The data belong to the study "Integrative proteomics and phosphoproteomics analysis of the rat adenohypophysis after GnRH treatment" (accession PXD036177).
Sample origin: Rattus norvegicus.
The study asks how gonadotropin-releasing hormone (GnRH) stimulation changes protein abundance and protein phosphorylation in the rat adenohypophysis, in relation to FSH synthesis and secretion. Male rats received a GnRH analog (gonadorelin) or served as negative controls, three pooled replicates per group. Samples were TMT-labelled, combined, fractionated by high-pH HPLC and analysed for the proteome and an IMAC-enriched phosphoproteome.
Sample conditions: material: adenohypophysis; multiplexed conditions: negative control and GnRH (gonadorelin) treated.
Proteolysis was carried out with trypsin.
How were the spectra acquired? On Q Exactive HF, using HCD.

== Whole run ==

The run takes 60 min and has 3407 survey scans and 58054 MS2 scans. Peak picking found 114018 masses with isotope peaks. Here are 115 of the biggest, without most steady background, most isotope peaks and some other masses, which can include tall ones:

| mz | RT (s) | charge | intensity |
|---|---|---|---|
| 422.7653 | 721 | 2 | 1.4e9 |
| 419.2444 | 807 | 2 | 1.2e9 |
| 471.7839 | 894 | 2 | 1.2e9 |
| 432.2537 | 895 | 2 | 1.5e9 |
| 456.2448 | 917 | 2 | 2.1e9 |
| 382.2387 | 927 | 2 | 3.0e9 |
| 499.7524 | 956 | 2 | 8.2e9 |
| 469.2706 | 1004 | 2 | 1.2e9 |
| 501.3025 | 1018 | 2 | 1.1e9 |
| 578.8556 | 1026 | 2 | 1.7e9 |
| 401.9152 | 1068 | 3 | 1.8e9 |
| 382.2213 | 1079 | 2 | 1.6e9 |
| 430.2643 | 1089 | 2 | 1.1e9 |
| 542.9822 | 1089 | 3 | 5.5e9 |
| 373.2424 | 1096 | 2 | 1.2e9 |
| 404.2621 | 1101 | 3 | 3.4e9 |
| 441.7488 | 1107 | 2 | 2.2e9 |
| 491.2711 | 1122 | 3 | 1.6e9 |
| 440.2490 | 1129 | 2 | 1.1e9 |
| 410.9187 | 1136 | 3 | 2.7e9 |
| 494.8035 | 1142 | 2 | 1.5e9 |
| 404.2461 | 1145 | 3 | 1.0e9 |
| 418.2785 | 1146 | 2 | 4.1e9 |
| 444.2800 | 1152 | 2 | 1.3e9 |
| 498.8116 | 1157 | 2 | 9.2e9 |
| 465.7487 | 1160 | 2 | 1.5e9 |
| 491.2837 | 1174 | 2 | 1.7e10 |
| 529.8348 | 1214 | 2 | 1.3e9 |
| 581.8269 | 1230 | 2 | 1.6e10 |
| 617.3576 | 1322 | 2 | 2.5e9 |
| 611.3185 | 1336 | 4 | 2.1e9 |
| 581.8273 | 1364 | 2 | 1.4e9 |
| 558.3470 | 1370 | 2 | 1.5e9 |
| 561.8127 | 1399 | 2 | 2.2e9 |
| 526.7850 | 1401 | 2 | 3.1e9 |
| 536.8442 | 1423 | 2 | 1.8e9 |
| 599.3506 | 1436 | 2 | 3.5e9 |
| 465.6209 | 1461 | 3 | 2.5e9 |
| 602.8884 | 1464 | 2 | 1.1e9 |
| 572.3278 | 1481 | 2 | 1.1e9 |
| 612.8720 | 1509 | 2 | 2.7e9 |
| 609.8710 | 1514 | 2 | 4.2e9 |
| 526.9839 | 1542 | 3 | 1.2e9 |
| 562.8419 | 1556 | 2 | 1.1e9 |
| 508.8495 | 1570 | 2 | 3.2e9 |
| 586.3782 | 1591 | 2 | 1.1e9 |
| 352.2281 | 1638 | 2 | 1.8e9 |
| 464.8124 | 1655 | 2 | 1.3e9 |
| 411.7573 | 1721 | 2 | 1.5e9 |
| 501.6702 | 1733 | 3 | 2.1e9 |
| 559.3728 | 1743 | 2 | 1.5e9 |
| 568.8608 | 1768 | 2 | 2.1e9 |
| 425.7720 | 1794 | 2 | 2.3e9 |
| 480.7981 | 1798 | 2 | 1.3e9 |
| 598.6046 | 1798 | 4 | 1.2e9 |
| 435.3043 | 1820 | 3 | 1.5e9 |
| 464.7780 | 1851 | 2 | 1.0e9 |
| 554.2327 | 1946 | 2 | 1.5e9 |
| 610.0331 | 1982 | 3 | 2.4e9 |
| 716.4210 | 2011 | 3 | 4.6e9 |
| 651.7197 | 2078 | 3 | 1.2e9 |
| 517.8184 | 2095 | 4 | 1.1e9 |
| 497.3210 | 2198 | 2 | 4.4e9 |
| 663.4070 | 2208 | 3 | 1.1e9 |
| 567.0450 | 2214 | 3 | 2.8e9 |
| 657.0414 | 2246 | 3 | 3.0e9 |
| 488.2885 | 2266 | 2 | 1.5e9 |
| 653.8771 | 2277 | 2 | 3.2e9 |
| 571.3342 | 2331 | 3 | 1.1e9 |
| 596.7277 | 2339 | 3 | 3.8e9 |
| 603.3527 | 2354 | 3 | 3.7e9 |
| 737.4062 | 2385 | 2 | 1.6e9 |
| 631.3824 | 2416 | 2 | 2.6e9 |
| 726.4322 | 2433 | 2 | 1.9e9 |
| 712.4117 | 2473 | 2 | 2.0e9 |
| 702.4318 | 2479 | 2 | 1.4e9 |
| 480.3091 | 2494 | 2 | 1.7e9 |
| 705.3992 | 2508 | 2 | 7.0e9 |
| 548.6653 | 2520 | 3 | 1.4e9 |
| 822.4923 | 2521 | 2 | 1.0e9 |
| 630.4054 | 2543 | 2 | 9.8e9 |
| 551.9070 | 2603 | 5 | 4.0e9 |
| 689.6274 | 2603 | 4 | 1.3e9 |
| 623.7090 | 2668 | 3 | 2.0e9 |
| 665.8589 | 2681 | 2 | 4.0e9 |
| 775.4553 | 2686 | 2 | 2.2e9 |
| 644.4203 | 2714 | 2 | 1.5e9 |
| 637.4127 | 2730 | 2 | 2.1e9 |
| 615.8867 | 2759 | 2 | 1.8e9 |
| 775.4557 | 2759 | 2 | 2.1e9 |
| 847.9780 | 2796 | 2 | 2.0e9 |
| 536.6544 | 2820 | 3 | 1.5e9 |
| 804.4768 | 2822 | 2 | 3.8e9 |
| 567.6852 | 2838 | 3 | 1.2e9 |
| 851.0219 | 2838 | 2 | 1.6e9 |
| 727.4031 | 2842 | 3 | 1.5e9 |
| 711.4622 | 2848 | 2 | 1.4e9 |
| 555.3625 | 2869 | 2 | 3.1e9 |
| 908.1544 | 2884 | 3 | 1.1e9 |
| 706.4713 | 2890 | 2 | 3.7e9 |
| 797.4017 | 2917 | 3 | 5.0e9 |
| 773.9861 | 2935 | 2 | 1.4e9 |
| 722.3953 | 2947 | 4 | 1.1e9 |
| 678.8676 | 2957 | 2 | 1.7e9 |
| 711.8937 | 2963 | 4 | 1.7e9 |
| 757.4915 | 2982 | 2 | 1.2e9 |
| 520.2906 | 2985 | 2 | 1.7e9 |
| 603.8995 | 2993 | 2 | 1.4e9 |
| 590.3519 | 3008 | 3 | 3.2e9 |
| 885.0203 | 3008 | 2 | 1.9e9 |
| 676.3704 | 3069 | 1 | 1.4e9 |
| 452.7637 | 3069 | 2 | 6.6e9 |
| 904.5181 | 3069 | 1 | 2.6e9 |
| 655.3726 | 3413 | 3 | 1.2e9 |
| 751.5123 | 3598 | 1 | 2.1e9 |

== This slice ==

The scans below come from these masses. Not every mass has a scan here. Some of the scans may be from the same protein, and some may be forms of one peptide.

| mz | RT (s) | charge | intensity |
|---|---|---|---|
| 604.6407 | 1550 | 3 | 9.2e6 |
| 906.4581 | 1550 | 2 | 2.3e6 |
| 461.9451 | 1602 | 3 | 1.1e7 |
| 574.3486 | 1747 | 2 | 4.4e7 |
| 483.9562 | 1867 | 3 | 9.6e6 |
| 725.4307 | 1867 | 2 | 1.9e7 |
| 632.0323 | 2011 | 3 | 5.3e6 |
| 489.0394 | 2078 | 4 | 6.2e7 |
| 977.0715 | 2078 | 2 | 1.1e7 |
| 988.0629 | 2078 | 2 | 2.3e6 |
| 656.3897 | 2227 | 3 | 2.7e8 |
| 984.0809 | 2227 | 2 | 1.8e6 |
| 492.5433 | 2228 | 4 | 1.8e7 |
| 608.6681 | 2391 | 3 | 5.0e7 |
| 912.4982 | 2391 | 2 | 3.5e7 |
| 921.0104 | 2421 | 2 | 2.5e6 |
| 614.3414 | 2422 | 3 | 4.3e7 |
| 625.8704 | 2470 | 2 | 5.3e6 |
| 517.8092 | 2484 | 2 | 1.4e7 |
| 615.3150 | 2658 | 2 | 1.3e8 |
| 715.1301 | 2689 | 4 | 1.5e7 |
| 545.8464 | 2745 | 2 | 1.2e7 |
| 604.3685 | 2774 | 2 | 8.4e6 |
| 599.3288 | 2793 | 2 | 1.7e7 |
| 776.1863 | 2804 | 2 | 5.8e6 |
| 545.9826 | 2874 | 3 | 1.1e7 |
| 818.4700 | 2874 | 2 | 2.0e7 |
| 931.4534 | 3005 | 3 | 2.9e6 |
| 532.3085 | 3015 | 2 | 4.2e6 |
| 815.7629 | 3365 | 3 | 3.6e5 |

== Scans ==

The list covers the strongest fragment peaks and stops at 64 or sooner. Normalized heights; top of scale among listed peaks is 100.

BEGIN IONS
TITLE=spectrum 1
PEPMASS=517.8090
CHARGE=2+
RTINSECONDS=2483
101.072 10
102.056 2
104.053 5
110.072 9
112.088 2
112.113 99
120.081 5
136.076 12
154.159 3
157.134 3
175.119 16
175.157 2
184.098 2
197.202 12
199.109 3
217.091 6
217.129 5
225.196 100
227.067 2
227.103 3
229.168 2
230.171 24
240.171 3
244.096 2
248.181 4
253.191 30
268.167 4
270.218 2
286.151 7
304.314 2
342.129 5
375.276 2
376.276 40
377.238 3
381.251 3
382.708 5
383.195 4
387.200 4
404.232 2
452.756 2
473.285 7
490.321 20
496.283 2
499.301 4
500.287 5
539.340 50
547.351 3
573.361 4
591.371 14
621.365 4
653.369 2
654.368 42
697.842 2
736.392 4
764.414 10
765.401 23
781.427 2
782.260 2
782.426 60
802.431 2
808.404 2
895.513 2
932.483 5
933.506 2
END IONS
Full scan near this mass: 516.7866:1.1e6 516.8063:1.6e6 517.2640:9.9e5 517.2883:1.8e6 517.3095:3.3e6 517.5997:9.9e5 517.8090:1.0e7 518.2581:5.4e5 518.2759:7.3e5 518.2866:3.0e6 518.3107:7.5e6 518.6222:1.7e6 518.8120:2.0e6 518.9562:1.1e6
Explained peaks: nothing assigned
Leading candidate: unassigned

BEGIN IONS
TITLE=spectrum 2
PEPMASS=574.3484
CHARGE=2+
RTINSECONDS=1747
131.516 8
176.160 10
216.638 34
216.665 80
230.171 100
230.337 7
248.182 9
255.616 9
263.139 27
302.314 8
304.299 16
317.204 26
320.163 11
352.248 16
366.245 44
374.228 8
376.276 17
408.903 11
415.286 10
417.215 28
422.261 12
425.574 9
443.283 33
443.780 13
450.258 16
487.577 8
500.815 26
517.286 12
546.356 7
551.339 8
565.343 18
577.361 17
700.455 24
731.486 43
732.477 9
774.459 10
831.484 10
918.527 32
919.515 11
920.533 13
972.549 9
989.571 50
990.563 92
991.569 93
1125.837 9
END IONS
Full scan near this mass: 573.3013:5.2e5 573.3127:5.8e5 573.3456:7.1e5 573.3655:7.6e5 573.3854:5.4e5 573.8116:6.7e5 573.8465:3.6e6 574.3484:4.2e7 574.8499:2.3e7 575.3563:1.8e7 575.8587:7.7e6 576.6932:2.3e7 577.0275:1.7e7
Explained peaks:
263.139  y2+
320.163  y3+
417.215  y4+
774.459  y5+
831.484  y6+
317.204  b1+
374.228  b2+
731.486  b3+
443.283  b5++
565.343  parent-H2O++
230.171  whole tag
Leading candidate: [TMT6plex]-SGK[TMT6plex]PGPF - 98%
Source protein: Platelet-activating factor acetylhydrolase IB subunit alpha (Pafah1b1, P63004)

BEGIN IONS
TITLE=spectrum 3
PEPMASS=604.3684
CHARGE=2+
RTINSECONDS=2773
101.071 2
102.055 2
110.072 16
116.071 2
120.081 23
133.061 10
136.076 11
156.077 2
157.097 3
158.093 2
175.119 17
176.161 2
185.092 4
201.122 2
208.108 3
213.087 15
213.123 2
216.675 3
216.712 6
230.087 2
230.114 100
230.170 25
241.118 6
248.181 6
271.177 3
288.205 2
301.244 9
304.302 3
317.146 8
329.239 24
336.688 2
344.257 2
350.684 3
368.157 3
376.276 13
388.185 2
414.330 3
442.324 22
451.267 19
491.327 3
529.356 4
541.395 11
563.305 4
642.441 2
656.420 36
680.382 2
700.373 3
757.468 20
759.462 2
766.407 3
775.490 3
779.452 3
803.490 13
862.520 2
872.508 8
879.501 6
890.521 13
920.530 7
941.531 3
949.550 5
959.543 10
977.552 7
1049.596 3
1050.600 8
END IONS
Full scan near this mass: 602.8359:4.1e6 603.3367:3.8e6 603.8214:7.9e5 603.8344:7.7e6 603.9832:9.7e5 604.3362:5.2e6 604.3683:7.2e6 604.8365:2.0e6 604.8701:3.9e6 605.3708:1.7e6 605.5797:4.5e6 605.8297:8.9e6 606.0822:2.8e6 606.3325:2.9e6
Explained peaks:
175.119  y1+
288.205  y2+
451.267  y3+
766.407  y6+
879.501  y7+
329.239  b1+
442.324  b2+
529.356  b3+
642.441  b4+
757.468  b5+
920.530  b6+
158.093  y1-NH3+
271.177  y2-NH3+
301.244  a1+
414.330  a2+
136.076  immonium Y
230.170  whole tag
Leading candidate: [TMT6plex]-VLSIDYLR - 99%
Source protein: Threonine aldolase 1 (Tha1, M0R6H1)

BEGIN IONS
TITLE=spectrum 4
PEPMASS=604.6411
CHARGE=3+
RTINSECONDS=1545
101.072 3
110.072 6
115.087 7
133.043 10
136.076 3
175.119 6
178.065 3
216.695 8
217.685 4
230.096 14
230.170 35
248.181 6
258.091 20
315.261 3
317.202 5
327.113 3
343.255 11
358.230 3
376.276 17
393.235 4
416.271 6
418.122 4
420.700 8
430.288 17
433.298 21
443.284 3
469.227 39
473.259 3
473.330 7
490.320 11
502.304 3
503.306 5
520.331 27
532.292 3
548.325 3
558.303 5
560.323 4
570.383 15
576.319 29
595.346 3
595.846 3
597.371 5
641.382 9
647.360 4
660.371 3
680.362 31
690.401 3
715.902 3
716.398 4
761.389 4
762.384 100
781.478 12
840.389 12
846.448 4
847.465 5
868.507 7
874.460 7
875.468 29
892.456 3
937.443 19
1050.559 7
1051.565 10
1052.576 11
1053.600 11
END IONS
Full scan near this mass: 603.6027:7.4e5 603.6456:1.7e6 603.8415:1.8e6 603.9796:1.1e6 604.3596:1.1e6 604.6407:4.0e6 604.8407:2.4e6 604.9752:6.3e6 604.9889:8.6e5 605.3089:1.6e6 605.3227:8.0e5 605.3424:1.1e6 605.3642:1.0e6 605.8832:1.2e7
Explained peaks:
376.276  y1+
433.298  y2+
520.331  y3+
680.362  y4+
840.389  y5+
420.700  y5++
937.443  y6+
469.227  y6++
317.202  b1+
416.271  b2+
503.306  b3+
560.323  b4+
647.360  b5+
762.384  b6+
875.468  b7+
230.096  PC[Carbamidomethyl]-CO internal
258.091  PC[Carbamidomethyl] internal
418.122  PC[Carbamidomethyl]C[Carbamidomethyl] internal
133.043  immonium C(cam)
230.170  whole tag
Leading candidate: [TMT6plex]-SVSGSDIPC[Carbamidomethyl]C[Carbamidomethyl]SGK[TMT6plex] - 99%
Source protein: 5'-nucleotidase domain-containing protein 1 (Nt5dc1, A0A9K3Y748)

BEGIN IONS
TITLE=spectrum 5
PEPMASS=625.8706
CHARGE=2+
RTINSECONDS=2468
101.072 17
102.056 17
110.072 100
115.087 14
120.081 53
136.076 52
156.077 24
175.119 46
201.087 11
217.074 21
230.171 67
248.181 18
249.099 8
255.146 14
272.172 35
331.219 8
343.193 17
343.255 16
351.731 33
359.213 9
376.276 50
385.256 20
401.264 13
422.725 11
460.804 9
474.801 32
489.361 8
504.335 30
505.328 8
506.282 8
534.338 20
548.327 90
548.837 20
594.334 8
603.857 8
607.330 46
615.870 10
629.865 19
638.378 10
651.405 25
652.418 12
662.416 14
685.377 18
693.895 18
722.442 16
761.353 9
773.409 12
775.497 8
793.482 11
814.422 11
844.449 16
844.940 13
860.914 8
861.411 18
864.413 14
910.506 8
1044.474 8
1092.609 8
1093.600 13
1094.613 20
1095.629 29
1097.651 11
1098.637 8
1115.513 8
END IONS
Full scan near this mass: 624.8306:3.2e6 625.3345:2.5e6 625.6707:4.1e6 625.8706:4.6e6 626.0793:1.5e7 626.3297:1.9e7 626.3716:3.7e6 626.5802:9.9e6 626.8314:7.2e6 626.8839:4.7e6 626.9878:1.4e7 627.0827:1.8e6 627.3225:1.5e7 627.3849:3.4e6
Explained peaks:
175.119  y1+
331.219  b1+
662.416  b4+
775.497  b5+
102.056  immonium E
120.081  immonium F
230.171  whole tag
Leading candidate: [TMT6plex]-TALFLATER - 75% / none of these - 25%
Source protein: Ankyrin repeat domain 52 (Ankrd52, D4ACT4), if the peptide is right
Further peaks fit a co-eluting peptide: [TMT6plex]-K[TMT6plex]DVFFYQADDEHYIPR (4+, m/z 626.08): y2+ 272.172, y3+ 385.256, y5+ 685.377, y6+ 814.422, y8+ 1044.474, y9+ 1115.513

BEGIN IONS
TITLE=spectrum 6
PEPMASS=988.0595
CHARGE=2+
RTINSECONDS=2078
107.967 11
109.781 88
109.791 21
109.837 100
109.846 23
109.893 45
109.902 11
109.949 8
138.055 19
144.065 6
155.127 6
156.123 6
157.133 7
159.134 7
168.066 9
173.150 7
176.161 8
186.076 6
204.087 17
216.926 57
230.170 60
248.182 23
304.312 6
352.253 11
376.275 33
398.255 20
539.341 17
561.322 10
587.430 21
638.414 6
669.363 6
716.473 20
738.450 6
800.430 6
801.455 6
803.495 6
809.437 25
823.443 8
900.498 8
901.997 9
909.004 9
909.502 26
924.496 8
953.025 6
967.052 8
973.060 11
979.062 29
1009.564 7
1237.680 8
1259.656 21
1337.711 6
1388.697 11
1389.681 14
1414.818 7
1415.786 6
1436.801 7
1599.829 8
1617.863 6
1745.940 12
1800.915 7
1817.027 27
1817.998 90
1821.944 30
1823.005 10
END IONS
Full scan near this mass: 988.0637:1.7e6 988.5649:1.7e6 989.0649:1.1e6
Explained peaks: nothing assigned
Leading candidate: unidentified

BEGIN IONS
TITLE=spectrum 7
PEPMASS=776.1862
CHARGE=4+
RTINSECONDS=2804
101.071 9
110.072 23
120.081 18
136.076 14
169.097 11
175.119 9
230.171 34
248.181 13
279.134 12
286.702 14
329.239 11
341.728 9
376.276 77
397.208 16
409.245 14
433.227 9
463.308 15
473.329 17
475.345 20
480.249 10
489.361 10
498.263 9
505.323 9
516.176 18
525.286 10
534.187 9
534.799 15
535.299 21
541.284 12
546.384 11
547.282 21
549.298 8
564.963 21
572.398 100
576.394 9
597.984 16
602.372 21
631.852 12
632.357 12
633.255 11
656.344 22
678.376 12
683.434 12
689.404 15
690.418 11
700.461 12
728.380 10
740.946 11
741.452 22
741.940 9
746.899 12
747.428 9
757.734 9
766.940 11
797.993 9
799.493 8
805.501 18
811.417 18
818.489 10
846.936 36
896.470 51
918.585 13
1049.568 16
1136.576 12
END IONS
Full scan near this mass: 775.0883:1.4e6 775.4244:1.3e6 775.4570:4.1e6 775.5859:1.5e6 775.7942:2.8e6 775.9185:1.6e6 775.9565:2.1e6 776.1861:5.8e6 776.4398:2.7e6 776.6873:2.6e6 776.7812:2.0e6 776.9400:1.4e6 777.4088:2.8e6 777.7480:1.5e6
Explained peaks: nothing assigned
Leading candidate: no reliable match

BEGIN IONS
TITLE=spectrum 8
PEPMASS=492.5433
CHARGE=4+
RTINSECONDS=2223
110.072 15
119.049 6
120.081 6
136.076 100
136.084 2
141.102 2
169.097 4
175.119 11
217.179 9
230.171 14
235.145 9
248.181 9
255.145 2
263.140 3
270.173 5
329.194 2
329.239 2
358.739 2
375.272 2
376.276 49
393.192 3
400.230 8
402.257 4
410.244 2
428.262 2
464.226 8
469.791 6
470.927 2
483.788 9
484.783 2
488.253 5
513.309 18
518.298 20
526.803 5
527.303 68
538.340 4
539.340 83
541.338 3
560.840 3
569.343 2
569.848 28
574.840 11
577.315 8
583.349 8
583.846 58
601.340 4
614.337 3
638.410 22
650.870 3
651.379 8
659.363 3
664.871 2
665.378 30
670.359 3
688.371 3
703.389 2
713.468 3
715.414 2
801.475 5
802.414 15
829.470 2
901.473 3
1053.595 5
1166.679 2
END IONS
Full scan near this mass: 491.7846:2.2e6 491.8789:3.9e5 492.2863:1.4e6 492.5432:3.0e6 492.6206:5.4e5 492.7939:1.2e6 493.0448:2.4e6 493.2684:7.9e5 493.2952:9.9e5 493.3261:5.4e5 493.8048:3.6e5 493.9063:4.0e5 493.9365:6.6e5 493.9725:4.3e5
Explained peaks:
376.276  y1+
539.340  y2+
270.173  y2++
638.410  y3+
801.475  y4+
358.739  b2++
402.257  b3++
483.788  b4++
1053.595  b5+
527.303  b5++
1166.679  b6+
583.846  b6++
665.378  b7++
518.298  b5-H2O++
574.840  b6-H2O++
235.145  YV-CO internal
263.140  YV internal
136.076  immonium Y
230.171  whole tag
Leading candidate: [TMT6plex]-K[TMT6plex]ESYSIYVYK[TMT6plex] - 99%
Source protein: a variant or close relative of Histone H2B type 1 (Q00715)
Further peaks fit a co-eluting peptide: [TMT6plex]-EELSNVLAAM[Oxidation]R (3+, m/z 493.27): y1+ 175.119, y3+ 393.192, y4+ 464.226, b2+ 488.253, y5+ 577.315, b3+ 601.340, b4+ 688.371, b5+ 802.414

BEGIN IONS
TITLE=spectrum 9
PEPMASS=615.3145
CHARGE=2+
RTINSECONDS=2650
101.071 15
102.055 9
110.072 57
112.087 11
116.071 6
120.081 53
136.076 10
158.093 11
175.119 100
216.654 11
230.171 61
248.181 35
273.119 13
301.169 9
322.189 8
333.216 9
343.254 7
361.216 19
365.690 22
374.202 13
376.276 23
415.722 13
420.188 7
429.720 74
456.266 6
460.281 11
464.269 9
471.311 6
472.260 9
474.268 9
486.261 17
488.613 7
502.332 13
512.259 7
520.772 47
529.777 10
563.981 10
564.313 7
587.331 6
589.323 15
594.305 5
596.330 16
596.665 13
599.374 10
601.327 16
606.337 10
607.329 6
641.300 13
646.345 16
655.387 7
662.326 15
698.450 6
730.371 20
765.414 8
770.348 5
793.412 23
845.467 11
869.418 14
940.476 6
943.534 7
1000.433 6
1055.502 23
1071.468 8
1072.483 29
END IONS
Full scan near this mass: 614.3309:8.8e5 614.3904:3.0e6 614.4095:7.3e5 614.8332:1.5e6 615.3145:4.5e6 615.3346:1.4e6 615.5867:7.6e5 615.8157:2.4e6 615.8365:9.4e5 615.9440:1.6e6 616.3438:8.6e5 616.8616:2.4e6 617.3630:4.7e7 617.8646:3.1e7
Explained peaks:
175.119  y1+
641.300  y5+
770.348  y6+
869.418  y7+
460.281  b2+
589.323  b3+
646.345  b4+
793.412  b5+
940.476  b6+
1055.502  b7+
158.093  y1-NH3+
273.119  y2-NH3+
420.188  y3-NH3+
333.216  a1+
765.414  a5+
102.055  immonium E
112.087  immonium R-NH3
120.081  immonium F
230.171  whole tag
Leading candidate: [TMT6plex]-MVEGFFDR - 99%
Source protein: Glutamate dehydrogenase 1, mitochondrial (Glud1, P10860)

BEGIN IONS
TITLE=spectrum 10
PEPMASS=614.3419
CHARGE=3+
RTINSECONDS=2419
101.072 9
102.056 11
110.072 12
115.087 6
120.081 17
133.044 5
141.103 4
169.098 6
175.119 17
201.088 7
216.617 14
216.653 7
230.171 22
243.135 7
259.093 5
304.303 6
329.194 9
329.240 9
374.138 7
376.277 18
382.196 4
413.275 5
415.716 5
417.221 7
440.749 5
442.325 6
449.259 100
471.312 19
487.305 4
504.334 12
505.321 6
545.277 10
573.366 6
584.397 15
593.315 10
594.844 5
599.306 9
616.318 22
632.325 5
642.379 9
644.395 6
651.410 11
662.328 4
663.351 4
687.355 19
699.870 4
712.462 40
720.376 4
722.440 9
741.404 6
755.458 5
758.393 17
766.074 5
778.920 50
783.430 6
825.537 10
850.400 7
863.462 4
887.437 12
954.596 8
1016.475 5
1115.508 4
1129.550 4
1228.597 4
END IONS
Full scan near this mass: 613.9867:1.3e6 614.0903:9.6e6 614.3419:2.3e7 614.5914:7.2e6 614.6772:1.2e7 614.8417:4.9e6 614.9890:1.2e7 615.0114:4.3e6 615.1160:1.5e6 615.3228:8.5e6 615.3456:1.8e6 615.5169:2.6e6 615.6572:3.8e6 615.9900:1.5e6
Explained peaks:
175.119  y1+
417.221  y3+
545.277  y4+
616.318  y5+
687.355  y6+
758.393  y7+
887.437  y8+
1016.475  y9+
1129.550  y10+
471.312  b2+
584.397  b3+
712.462  b4+
825.537  b5+
954.596  b6+
101.072  immonium Q
102.056  immonium E
230.171  whole tag
Leading candidate: [TMT6plex]-LQLQLEEAAAQNQR - 99%
Source protein: RUN domain-containing protein 3A (Rundc3a, A6HJI8)

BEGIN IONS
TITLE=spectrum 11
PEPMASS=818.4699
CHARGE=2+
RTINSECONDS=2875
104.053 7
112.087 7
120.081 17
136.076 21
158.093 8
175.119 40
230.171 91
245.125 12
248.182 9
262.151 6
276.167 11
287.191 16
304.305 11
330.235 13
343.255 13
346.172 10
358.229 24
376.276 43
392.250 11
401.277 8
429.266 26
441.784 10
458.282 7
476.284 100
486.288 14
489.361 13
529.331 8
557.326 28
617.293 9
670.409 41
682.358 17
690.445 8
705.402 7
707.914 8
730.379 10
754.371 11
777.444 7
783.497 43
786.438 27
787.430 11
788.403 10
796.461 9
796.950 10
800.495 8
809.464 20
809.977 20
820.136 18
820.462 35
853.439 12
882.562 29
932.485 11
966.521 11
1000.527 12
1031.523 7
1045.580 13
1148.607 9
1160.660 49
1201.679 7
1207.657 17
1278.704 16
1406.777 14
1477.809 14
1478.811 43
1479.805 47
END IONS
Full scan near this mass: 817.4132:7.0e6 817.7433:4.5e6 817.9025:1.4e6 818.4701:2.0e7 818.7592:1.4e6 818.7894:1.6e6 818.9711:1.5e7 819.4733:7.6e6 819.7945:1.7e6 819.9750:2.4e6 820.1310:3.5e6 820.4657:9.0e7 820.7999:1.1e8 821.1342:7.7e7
Explained peaks:
175.119  y1+
262.151  y2+
476.284  y4+
754.371  y6+
853.439  y7+
966.521  y8+
1207.657  y11+
1278.704  y12+
287.191  b1+
358.229  b2+
429.266  b3+
486.288  b4+
557.326  b5+
670.409  b6+
783.497  b7+
882.562  b8+
1160.660  b10+
158.093  y1-NH3+
245.125  y2-NH3+
346.172  y3-NH3+
330.235  a2+
401.277  a3+
529.331  a5+
809.464  parent-H2O++
112.087  immonium R-NH3
136.076  immonium Y
230.171  whole tag
Leading candidate: [TMT6plex]-GAAGALLVYDITSR - 99%
Source protein: Ras-related protein Rab-4A (Rab4a, P05714) (or a close relative)

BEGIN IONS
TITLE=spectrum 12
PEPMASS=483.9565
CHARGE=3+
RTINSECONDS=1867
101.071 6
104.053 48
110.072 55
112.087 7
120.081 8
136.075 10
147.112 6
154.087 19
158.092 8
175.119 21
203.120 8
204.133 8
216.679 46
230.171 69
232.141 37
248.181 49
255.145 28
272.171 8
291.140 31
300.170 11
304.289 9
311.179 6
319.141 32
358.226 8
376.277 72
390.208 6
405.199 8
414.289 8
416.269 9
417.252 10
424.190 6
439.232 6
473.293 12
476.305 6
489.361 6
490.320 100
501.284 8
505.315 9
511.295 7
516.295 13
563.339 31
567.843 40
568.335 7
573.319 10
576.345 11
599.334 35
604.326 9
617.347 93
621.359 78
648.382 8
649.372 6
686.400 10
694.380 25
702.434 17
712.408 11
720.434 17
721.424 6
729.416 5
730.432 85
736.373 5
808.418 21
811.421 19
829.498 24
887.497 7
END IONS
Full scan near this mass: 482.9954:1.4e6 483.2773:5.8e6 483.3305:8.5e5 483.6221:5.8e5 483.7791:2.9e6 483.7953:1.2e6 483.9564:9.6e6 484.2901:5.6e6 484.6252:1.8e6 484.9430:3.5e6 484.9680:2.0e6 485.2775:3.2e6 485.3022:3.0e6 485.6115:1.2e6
Explained peaks:
376.277  y1+
490.320  y2+
621.359  y3+
311.179  y3++
720.434  y4+
417.252  y5++
358.226  b1+
516.295  b3+
617.347  b4+
730.432  b5+
829.498  b6+
473.293  y2-NH3+
604.326  y3-NH3+
599.334  b4-H2O+
712.408  b5-H2O+
702.434  a5+
101.071  immonium Q
104.053  immonium M
230.171  whole tag
Leading candidate: [TMT6plex]-QGTTLVMNK[TMT6plex] - 99%
Source protein: Glutathione synthetase (Gss, P46413)

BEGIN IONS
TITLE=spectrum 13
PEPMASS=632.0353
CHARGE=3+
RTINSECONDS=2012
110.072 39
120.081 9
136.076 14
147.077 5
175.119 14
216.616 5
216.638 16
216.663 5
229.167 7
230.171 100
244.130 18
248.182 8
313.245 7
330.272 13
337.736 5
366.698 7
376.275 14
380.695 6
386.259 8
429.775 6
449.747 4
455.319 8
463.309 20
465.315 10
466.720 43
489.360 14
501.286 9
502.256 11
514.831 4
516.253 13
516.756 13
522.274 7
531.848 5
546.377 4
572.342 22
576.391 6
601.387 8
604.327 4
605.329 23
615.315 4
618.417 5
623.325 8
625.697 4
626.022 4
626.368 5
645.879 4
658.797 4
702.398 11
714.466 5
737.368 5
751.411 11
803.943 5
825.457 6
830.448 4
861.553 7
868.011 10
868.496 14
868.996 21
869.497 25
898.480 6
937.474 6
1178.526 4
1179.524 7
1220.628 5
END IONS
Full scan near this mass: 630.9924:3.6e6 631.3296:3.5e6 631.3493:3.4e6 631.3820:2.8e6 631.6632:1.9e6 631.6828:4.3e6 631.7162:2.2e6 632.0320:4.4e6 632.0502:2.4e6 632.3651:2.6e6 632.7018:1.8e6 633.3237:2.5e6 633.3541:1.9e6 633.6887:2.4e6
Explained peaks:
175.119  y1+
751.411  y6+
937.474  y8+
1220.628  y11+
337.736  b2++
386.259  b3++
429.775  b4++
514.831  b6++
572.342  b7++
645.879  b8++
803.943  b11++
626.022  parent-H2O+++
120.081  immonium F
230.171  whole tag
Leading candidate: [TMT6plex]-K[TMT6plex]SPSVADFSTQIR - 90%
Source protein: Cullin-associated NEDD8-dissociated protein 2 (Cand2, Q9R0L4)

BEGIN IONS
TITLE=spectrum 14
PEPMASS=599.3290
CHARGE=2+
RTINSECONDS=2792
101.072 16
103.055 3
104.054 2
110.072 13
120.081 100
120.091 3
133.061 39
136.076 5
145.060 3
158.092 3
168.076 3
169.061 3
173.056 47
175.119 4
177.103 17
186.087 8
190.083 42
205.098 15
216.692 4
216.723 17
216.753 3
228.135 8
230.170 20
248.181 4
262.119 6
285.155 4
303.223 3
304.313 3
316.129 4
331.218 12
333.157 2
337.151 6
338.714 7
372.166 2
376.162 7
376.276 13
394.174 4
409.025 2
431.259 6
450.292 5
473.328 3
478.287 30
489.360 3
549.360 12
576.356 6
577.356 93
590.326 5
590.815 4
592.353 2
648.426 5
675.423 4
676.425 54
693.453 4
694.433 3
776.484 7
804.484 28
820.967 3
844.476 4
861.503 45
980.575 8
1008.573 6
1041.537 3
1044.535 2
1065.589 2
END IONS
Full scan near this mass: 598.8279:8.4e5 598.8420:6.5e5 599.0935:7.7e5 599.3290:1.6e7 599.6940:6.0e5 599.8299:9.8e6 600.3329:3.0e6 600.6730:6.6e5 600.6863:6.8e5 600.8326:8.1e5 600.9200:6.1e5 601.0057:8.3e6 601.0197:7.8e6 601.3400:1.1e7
Explained peaks:
133.061  y1+
190.083  y2+
337.151  y3+
394.174  y4+
331.218  b1+
478.287  b2+
577.356  b3+
676.425  b4+
804.484  b5+
861.503  b6+
1008.573  b7+
1065.589  b8+
173.056  y2-NH3+
376.162  y4-H2O+
844.476  b6-NH3+
303.223  a1+
450.292  a2+
549.360  a3+
648.426  a4+
776.484  a5+
980.575  a7+
590.326  parent-H2O++
590.815  parent-NH3++
158.092  QG-CO internal
177.103  GF-CO internal
186.087  QG internal
205.098  GF internal
228.135  VQ internal
262.119  GFG internal
285.155  VQG internal
333.157  QGF internal
101.072  immonium Q
120.081  immonium F
230.170  whole tag
Leading candidate: [TMT6plex]-TFVVQGFGN - 99%
Source protein: Glutamate dehydrogenase 1, mitochondrial (Glud1, P10860)

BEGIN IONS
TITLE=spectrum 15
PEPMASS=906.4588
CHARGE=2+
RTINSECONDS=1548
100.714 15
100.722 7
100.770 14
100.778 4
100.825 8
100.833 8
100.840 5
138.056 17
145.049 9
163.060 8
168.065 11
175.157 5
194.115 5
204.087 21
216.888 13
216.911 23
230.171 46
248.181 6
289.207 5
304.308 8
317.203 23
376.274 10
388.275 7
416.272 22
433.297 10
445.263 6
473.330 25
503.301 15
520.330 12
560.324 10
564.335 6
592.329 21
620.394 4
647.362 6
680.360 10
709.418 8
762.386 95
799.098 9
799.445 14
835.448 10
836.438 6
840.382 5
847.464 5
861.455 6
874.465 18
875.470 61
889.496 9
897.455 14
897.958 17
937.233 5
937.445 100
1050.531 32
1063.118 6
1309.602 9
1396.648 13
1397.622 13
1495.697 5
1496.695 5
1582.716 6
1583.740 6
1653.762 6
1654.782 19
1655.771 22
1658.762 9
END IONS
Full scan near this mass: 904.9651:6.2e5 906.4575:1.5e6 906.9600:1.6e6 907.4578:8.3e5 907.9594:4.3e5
Same neutral mass as scan 4, at another charge and at about the same time. Shared peaks include scan 4's b6+, b7+, y1+, y2+, y3+, y4+, y5+ and y6+.
Explained peaks:
376.274  y1+
433.297  y2+
520.330  y3+
680.360  y4+
840.382  y5+
937.445  y6+
1050.531  y7+
1309.602  y10+
1396.648  y11+
1495.697  y12+
317.203  b1+
416.272  b2+
503.301  b3+
560.324  b4+
647.362  b5+
762.386  b6+
875.470  b7+
289.207  a1+
388.275  a2+
897.455  parent-H2O++
897.958  parent-NH3++
230.171  whole tag
1496.695  y12+ isotope
Leading candidate: [TMT6plex]-SVSGSDIPC[Carbamidomethyl]C[Carbamidomethyl]SGK[TMT6plex] - 99%
Source protein: 5'-nucleotidase domain-containing protein 1 (Nt5dc1, A0A9K3Y748)

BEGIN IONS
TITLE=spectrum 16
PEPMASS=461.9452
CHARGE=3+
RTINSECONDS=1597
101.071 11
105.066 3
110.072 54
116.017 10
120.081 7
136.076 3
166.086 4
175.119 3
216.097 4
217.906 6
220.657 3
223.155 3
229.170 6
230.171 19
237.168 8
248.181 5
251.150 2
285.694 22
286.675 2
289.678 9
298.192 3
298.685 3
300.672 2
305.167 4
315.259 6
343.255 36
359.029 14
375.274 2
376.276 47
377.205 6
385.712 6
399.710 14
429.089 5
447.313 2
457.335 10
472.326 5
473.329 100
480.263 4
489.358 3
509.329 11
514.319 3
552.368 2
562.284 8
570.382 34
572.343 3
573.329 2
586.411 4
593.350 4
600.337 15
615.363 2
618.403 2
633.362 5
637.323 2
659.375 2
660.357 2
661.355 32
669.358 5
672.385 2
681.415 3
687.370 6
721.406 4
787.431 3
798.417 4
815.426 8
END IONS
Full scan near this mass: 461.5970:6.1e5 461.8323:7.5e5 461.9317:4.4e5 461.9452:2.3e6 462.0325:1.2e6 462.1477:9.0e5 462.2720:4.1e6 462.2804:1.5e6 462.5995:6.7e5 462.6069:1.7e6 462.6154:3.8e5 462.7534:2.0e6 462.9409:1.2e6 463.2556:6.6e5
Explained peaks:
376.276  y1+
473.329  y2+
237.168  y2++
586.411  y3+
562.284  b3+
661.355  b4+
798.417  b5+
399.710  b5++
633.362  a4+
223.155  HL-CO internal
251.150  HL internal
110.072  immonium H
230.171  whole tag
Leading candidate: [TMT6plex]-AC[Carbamidomethyl]TVHLPK[TMT6plex] - 90%
Source protein: Pre-mRNA-processing factor 39 (Prpf39, D4A5S9)
Further peaks fit a co-eluting peptide: [TMT6plex]-IPC[Carbamidomethyl]SQPPK[TMT6plex] (3+, m/z 462.27): y3+ 570.382, b3+ 600.337, b4+ 687.370, b5+ 815.426

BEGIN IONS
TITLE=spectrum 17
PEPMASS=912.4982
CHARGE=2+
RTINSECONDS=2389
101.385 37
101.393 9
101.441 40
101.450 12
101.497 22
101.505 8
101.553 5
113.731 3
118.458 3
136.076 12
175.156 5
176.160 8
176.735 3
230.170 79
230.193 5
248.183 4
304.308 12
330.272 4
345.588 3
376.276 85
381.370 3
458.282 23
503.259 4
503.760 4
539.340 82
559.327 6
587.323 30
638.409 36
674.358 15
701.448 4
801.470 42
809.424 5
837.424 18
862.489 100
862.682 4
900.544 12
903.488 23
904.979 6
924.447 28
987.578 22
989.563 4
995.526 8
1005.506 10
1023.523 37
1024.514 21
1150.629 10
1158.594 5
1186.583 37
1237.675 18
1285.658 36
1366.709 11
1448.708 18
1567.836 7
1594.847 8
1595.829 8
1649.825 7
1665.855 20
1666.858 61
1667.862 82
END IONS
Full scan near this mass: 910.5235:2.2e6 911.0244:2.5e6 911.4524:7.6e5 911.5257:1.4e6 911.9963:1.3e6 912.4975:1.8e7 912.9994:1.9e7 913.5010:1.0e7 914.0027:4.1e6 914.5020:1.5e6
Explained peaks:
376.276  y1+
539.340  y2+
638.409  y3+
801.470  y4+
900.544  y5+
987.578  y6+
1150.629  y7+
1237.675  y8+
1366.709  y9+
458.282  b1+
587.323  b2+
674.358  b3+
837.424  b4+
924.447  b5+
1023.523  b6+
1186.583  b7+
1285.658  b8+
1448.708  b9+
1005.506  b6-H2O+
503.259  b6-H2O++
559.327  a2+
809.424  a4+
995.526  a6+
1158.594  a7+
903.488  parent-H2O++
136.076  immonium Y
230.170  whole tag
503.760  b6-H2O++ isotope
Leading candidate: [TMT6plex]-K[Succinyl]ESYSVYVYK[TMT6plex] - 90%
Source protein: Histone H2B type 1 (Q00715)

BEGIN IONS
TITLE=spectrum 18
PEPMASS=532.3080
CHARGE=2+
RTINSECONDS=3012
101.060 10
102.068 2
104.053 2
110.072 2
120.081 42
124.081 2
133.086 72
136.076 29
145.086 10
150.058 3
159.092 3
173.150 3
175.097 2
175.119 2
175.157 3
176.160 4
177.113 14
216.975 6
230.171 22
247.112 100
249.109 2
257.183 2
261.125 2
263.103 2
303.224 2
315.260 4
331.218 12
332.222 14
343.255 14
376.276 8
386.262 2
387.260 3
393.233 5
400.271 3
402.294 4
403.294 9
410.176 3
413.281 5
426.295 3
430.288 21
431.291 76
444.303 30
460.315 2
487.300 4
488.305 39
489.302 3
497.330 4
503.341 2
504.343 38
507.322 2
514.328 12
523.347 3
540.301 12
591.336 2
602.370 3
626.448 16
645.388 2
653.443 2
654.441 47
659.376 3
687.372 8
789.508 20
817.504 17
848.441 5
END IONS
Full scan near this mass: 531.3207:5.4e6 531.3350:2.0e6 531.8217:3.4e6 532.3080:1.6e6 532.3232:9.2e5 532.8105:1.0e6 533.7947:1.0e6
Explained peaks:
150.058  y1+
247.112  y2+
410.176  y3+
343.255  b1+
444.303  b2+
654.441  b4+
817.504  b5+
426.295  b2-H2O+
523.347  b3-H2O+
315.260  a1+
626.448  a4+
789.508  a5+
104.053  immonium M
136.076  immonium Y
230.171  whole tag
Leading candidate: [TMT6plex]-LTPLYPM - 95%
Source protein: Selenocysteine lyase (Scly, Q68FT9)

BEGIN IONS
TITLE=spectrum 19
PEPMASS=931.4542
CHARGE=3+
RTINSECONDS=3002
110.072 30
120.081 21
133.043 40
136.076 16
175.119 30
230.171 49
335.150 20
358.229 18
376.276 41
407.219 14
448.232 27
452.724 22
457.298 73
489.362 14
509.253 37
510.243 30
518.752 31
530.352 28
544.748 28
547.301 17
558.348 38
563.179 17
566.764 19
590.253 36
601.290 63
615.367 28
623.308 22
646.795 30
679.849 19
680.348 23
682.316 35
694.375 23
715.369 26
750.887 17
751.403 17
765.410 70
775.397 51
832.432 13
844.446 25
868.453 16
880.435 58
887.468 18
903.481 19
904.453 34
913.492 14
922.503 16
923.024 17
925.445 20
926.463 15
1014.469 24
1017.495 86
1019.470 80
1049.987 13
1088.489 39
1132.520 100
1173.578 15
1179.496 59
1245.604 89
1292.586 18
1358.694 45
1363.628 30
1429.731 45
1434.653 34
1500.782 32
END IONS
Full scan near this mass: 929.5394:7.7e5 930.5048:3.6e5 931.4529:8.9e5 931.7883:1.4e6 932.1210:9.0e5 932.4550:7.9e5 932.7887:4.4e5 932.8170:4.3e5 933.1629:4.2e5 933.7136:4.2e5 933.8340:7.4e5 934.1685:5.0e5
Explained peaks:
175.119  y1+
335.150  y2+
448.232  y3+
547.301  y4+
694.375  y5+
765.410  y6+
880.435  y7+
1017.495  y8+
509.253  y8++
1132.520  y9+
566.764  y9++
1245.604  y10+
623.308  y10++
1358.694  y11+
679.849  y11++
1429.731  y12+
715.369  y12++
1500.782  y13+
750.887  y13++
358.229  b2+
457.298  b3+
558.348  b4+
615.367  b5+
775.397  b6+
904.453  b7+
1019.470  b8+
1179.496  b9+
1292.586  b10+
1363.628  b11+
1434.653  b12+
1014.469  b17++
1049.987  b18++
530.352  a4+
925.445  parent-H2O+++
110.072  immonium H
120.081  immonium F
133.043  immonium C(cam)
230.171  whole tag
680.348  y11++ isotope
Leading candidate: [TMT6plex]-GAVTGC[Carbamidomethyl]EDC[Carbamidomethyl]LAALLDHDAFVLC[Carbamidomethyl]R - 99%
Source protein: Ankyrin repeat domain 52 (Ankrd52, D4ACT4)

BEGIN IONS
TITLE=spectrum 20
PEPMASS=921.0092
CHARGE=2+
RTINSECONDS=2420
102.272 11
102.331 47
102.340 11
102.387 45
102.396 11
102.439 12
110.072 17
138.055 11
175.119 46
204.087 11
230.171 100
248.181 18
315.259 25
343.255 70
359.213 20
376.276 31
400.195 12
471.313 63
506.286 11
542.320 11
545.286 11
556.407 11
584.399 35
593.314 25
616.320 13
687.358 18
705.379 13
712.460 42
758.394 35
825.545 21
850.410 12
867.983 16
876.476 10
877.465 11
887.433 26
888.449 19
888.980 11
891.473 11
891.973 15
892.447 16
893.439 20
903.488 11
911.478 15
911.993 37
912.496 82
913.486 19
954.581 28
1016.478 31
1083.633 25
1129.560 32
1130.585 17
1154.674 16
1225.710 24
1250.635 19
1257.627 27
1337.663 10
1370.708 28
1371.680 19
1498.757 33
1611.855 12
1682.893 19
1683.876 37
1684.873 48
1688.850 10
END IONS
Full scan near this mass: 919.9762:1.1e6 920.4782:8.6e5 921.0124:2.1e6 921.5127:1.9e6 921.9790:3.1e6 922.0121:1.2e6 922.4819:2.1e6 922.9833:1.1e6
The same neutral mass as scan 10, at another charge and at about the same time. Shared peaks include scan 10's y1+, y4+, y5+, y6+, y7+, y8+, y9+ and y10+.
Explained peaks:
175.119  y1+
545.286  y4+
616.320  y5+
687.358  y6+
758.394  y7+
887.433  y8+
1016.478  y9+
1129.560  y10+
1257.627  y11+
1370.708  y12+
1498.757  y13+
343.255  b1+
471.313  b2+
584.399  b3+
712.460  b4+
825.545  b5+
954.581  b6+
1083.633  b7+
1154.674  b8+
1225.710  b9+
400.195  y3-NH3+
315.259  a1+
556.407  a3+
911.993  parent-H2O++
912.496  parent-NH3++
230.171  whole tag
Leading candidate: [TMT6plex]-LQLQLEEAAAQNQR - 99%
Source protein: RUN domain-containing protein 3A (Rundc3a, A6HJI8)

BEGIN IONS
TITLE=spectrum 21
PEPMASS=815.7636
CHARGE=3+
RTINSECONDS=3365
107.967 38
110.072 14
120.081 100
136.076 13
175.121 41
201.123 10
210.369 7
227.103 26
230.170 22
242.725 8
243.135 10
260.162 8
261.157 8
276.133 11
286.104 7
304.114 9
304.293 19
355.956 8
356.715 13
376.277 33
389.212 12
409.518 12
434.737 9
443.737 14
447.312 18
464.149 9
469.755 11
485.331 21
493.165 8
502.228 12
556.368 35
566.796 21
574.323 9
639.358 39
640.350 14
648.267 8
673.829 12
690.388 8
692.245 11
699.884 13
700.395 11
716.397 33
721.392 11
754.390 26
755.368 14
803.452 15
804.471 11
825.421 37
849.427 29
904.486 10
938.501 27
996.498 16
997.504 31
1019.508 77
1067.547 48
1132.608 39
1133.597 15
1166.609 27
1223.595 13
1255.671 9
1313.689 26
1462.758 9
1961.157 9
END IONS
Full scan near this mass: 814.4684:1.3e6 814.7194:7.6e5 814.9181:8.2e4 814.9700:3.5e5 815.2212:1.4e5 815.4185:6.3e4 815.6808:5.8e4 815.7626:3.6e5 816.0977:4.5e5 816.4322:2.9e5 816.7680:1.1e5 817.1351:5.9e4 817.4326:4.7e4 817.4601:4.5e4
Explained peaks:
175.121  y1+
389.212  y3+
639.358  y5+
754.390  y6+
825.421  y7+
938.501  y8+
469.755  y8++
1067.547  y9+
1166.609  y10+
1313.689  y11+
485.331  b3+
556.368  b4+
716.397  b5+
904.486  b7+
1019.508  b8+
1132.608  b9+
243.135  y4-NH3++
286.104  STD-H2O internal
304.114  STD internal
464.149  C[Carbamidomethyl]STD internal
110.072  immonium H
120.081  immonium F
230.170  whole tag
Leading candidate: [TMT6plex]-LAAAC[Carbamidomethyl]STDLFVELADHLVDR - 99%
Source protein: Cullin-associated NEDD8-dissociated protein 2 (Cand2, Q9R0L4)

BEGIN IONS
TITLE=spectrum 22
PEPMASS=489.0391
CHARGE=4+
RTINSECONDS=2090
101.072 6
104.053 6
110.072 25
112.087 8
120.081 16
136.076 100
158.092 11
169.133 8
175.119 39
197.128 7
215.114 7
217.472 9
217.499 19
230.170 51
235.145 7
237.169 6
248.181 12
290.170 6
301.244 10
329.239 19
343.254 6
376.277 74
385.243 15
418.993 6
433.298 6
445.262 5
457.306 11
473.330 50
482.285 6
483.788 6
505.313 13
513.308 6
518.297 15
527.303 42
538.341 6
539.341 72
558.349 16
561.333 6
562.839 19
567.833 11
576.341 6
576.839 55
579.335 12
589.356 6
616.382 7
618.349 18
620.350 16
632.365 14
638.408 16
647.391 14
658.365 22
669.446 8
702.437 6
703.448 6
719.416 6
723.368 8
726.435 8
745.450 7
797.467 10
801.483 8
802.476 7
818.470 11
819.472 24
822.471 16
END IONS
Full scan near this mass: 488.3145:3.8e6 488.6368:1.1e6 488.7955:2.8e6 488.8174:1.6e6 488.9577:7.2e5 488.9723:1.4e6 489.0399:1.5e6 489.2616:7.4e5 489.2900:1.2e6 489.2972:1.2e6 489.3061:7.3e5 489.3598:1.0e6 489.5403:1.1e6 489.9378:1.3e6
Compared with scan 17, the neutral mass is about 129.15 Da heavier. Recurring here: scan 17's y1+, y2+ and y3+.
Explained peaks:
376.277  y1+
539.341  y2+
638.408  y3+
483.788  b4++
527.303  b5++
576.839  b6++
658.365  b7++
518.297  b5-H2O++
567.833  b6-H2O++
136.076  immonium Y
230.170  whole tag
Leading candidate: [TMT6plex]-K[TMT6plex]ESYSVYVYK[TMT6plex] - 99%
Source protein: Histone H2B type 1 (Q00715)

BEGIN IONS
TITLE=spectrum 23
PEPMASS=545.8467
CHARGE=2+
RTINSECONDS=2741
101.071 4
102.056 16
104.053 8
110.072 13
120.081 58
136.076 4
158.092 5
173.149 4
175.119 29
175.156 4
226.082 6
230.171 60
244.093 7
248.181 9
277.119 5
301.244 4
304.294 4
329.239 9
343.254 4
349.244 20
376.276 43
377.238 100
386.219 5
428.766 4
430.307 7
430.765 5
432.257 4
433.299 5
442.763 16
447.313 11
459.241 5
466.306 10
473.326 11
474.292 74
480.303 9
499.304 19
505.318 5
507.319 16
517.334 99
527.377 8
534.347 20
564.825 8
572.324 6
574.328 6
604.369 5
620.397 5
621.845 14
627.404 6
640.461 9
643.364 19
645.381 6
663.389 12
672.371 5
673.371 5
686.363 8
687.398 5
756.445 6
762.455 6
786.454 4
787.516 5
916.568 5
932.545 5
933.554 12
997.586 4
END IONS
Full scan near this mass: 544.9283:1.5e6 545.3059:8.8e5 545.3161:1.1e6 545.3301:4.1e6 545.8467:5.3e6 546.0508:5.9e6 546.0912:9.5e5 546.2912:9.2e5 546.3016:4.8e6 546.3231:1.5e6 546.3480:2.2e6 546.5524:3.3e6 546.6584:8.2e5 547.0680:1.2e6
Explained peaks:
175.119  y1+
663.389  y5+
762.455  y6+
329.239  b1+
527.377  b3+
640.461  b4+
787.516  b5+
916.568  b6+
158.092  y1-NH3+
645.381  y5-H2O+
301.244  a1+
102.056  immonium E
120.081  immonium F
230.171  whole tag
Leading candidate: [TMT6plex]-VVVLFER - 98%
Source protein: Pre-mRNA-processing factor 39 (Prpf39, D4A5S9)

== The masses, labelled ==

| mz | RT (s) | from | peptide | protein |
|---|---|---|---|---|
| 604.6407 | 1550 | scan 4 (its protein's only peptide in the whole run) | [TMT6plex]-SVSGSDIPC[Carbamidomethyl]C[Carbamidomethyl]SGK[TMT6plex] | Nt5dc1 (rests on one peptide) |
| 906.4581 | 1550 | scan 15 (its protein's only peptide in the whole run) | [TMT6plex]-SVSGSDIPC[Carbamidomethyl]C[Carbamidomethyl]SGK[TMT6plex] | Nt5dc1 (rests on one peptide) |
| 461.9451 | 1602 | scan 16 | [TMT6plex]-AC[Carbamidomethyl]TVHLPK[TMT6plex] | Prpf39 |
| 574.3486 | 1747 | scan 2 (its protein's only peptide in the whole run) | [TMT6plex]-SGK[TMT6plex]PGPF | Pafah1b1 (rests on one peptide) |
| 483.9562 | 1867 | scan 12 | [TMT6plex]-QGTTLVMNK[TMT6plex] | Gss |
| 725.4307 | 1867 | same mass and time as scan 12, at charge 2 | [TMT6plex]-QGTTLVMNK[TMT6plex] | Gss |
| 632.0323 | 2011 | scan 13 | [TMT6plex]-K[TMT6plex]SPSVADFSTQIR | Cand2 |
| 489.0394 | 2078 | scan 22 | [TMT6plex]-K[TMT6plex]ESYSVYVYK[TMT6plex] | Histone H2B type 1 (Q00715) |
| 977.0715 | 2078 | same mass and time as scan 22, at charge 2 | [TMT6plex]-K[TMT6plex]ESYSVYVYK[TMT6plex] | Histone H2B type 1 (Q00715) |
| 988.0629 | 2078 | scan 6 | not assigned | - |
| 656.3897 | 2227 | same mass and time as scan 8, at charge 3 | [TMT6plex]-K[TMT6plex]ESYSIYVYK[TMT6plex] | a variant or close relative of Histone H2B type 1 (Q00715) |
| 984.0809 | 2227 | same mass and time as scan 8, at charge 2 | [TMT6plex]-K[TMT6plex]ESYSIYVYK[TMT6plex] | a variant or close relative of Histone H2B type 1 (Q00715) |
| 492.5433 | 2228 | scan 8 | [TMT6plex]-K[TMT6plex]ESYSIYVYK[TMT6plex] | a variant or close relative of Histone H2B type 1 (Q00715) |
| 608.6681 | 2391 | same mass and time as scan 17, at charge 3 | [TMT6plex]-K[Succinyl]ESYSVYVYK[TMT6plex] | Histone H2B type 1 (Q00715) |
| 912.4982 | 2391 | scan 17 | [TMT6plex]-K[Succinyl]ESYSVYVYK[TMT6plex] | Histone H2B type 1 (Q00715) |
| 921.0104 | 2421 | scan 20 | [TMT6plex]-LQLQLEEAAAQNQR | Rundc3a |
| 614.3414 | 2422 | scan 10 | [TMT6plex]-LQLQLEEAAAQNQR | Rundc3a |
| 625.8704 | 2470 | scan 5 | [TMT6plex]-TALFLATER (uncertain) | Ankrd52, if the peptide is right |
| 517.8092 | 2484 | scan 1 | not assigned | - |
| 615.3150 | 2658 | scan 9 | [TMT6plex]-MVEGFFDR | Glud1 |
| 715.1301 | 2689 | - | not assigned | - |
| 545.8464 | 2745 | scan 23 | [TMT6plex]-VVVLFER | Prpf39 |
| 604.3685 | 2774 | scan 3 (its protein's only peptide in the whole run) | [TMT6plex]-VLSIDYLR | Tha1 (rests on one peptide) |
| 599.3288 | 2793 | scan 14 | [TMT6plex]-TFVVQGFGN | Glud1 |
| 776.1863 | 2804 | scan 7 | not assigned | - |
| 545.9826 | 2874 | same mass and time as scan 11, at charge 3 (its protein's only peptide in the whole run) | [TMT6plex]-GAAGALLVYDITSR | Rab4a (or a close relative) (rests on one peptide) |
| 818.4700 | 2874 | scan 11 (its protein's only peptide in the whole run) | [TMT6plex]-GAAGALLVYDITSR | Rab4a (or a close relative) (rests on one peptide) |
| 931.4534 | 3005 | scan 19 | [TMT6plex]-GAVTGC[Carbamidomethyl]EDC[Carbamidomethyl]LAALLDHDAFVLC[Carbamidomethyl]R | Ankrd52 |
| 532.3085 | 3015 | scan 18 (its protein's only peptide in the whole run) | [TMT6plex]-LTPLYPM | Scly (rests on one peptide) |
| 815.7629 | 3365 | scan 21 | [TMT6plex]-LAAAC[Carbamidomethyl]STDLFVELADHLVDR | Cand2 |

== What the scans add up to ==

- Scans 8, 17 and 22: 2 peptides of Histone H2B type 1 (Q00715) or of its close relatives.
- Scans 9 and 14: 2 peptides of Glutamate dehydrogenase 1, mitochondrial (Glud1, P10860). These scans cover residues 69-76 and 303-311 of its 558 residues.
- Scans 13 and 21: 2 peptides of Cullin-associated NEDD8-dissociated protein 2 (Cand2, Q9R0L4). These scans cover residues 240-259 and 1233-1245 of its 1273 residues.
- Scans 16 and 23: 2 peptides of Pre-mRNA-processing factor 39 (Prpf39, D4A5S9). These scans cover residues 369-375 and 409-416 of its 664 residues.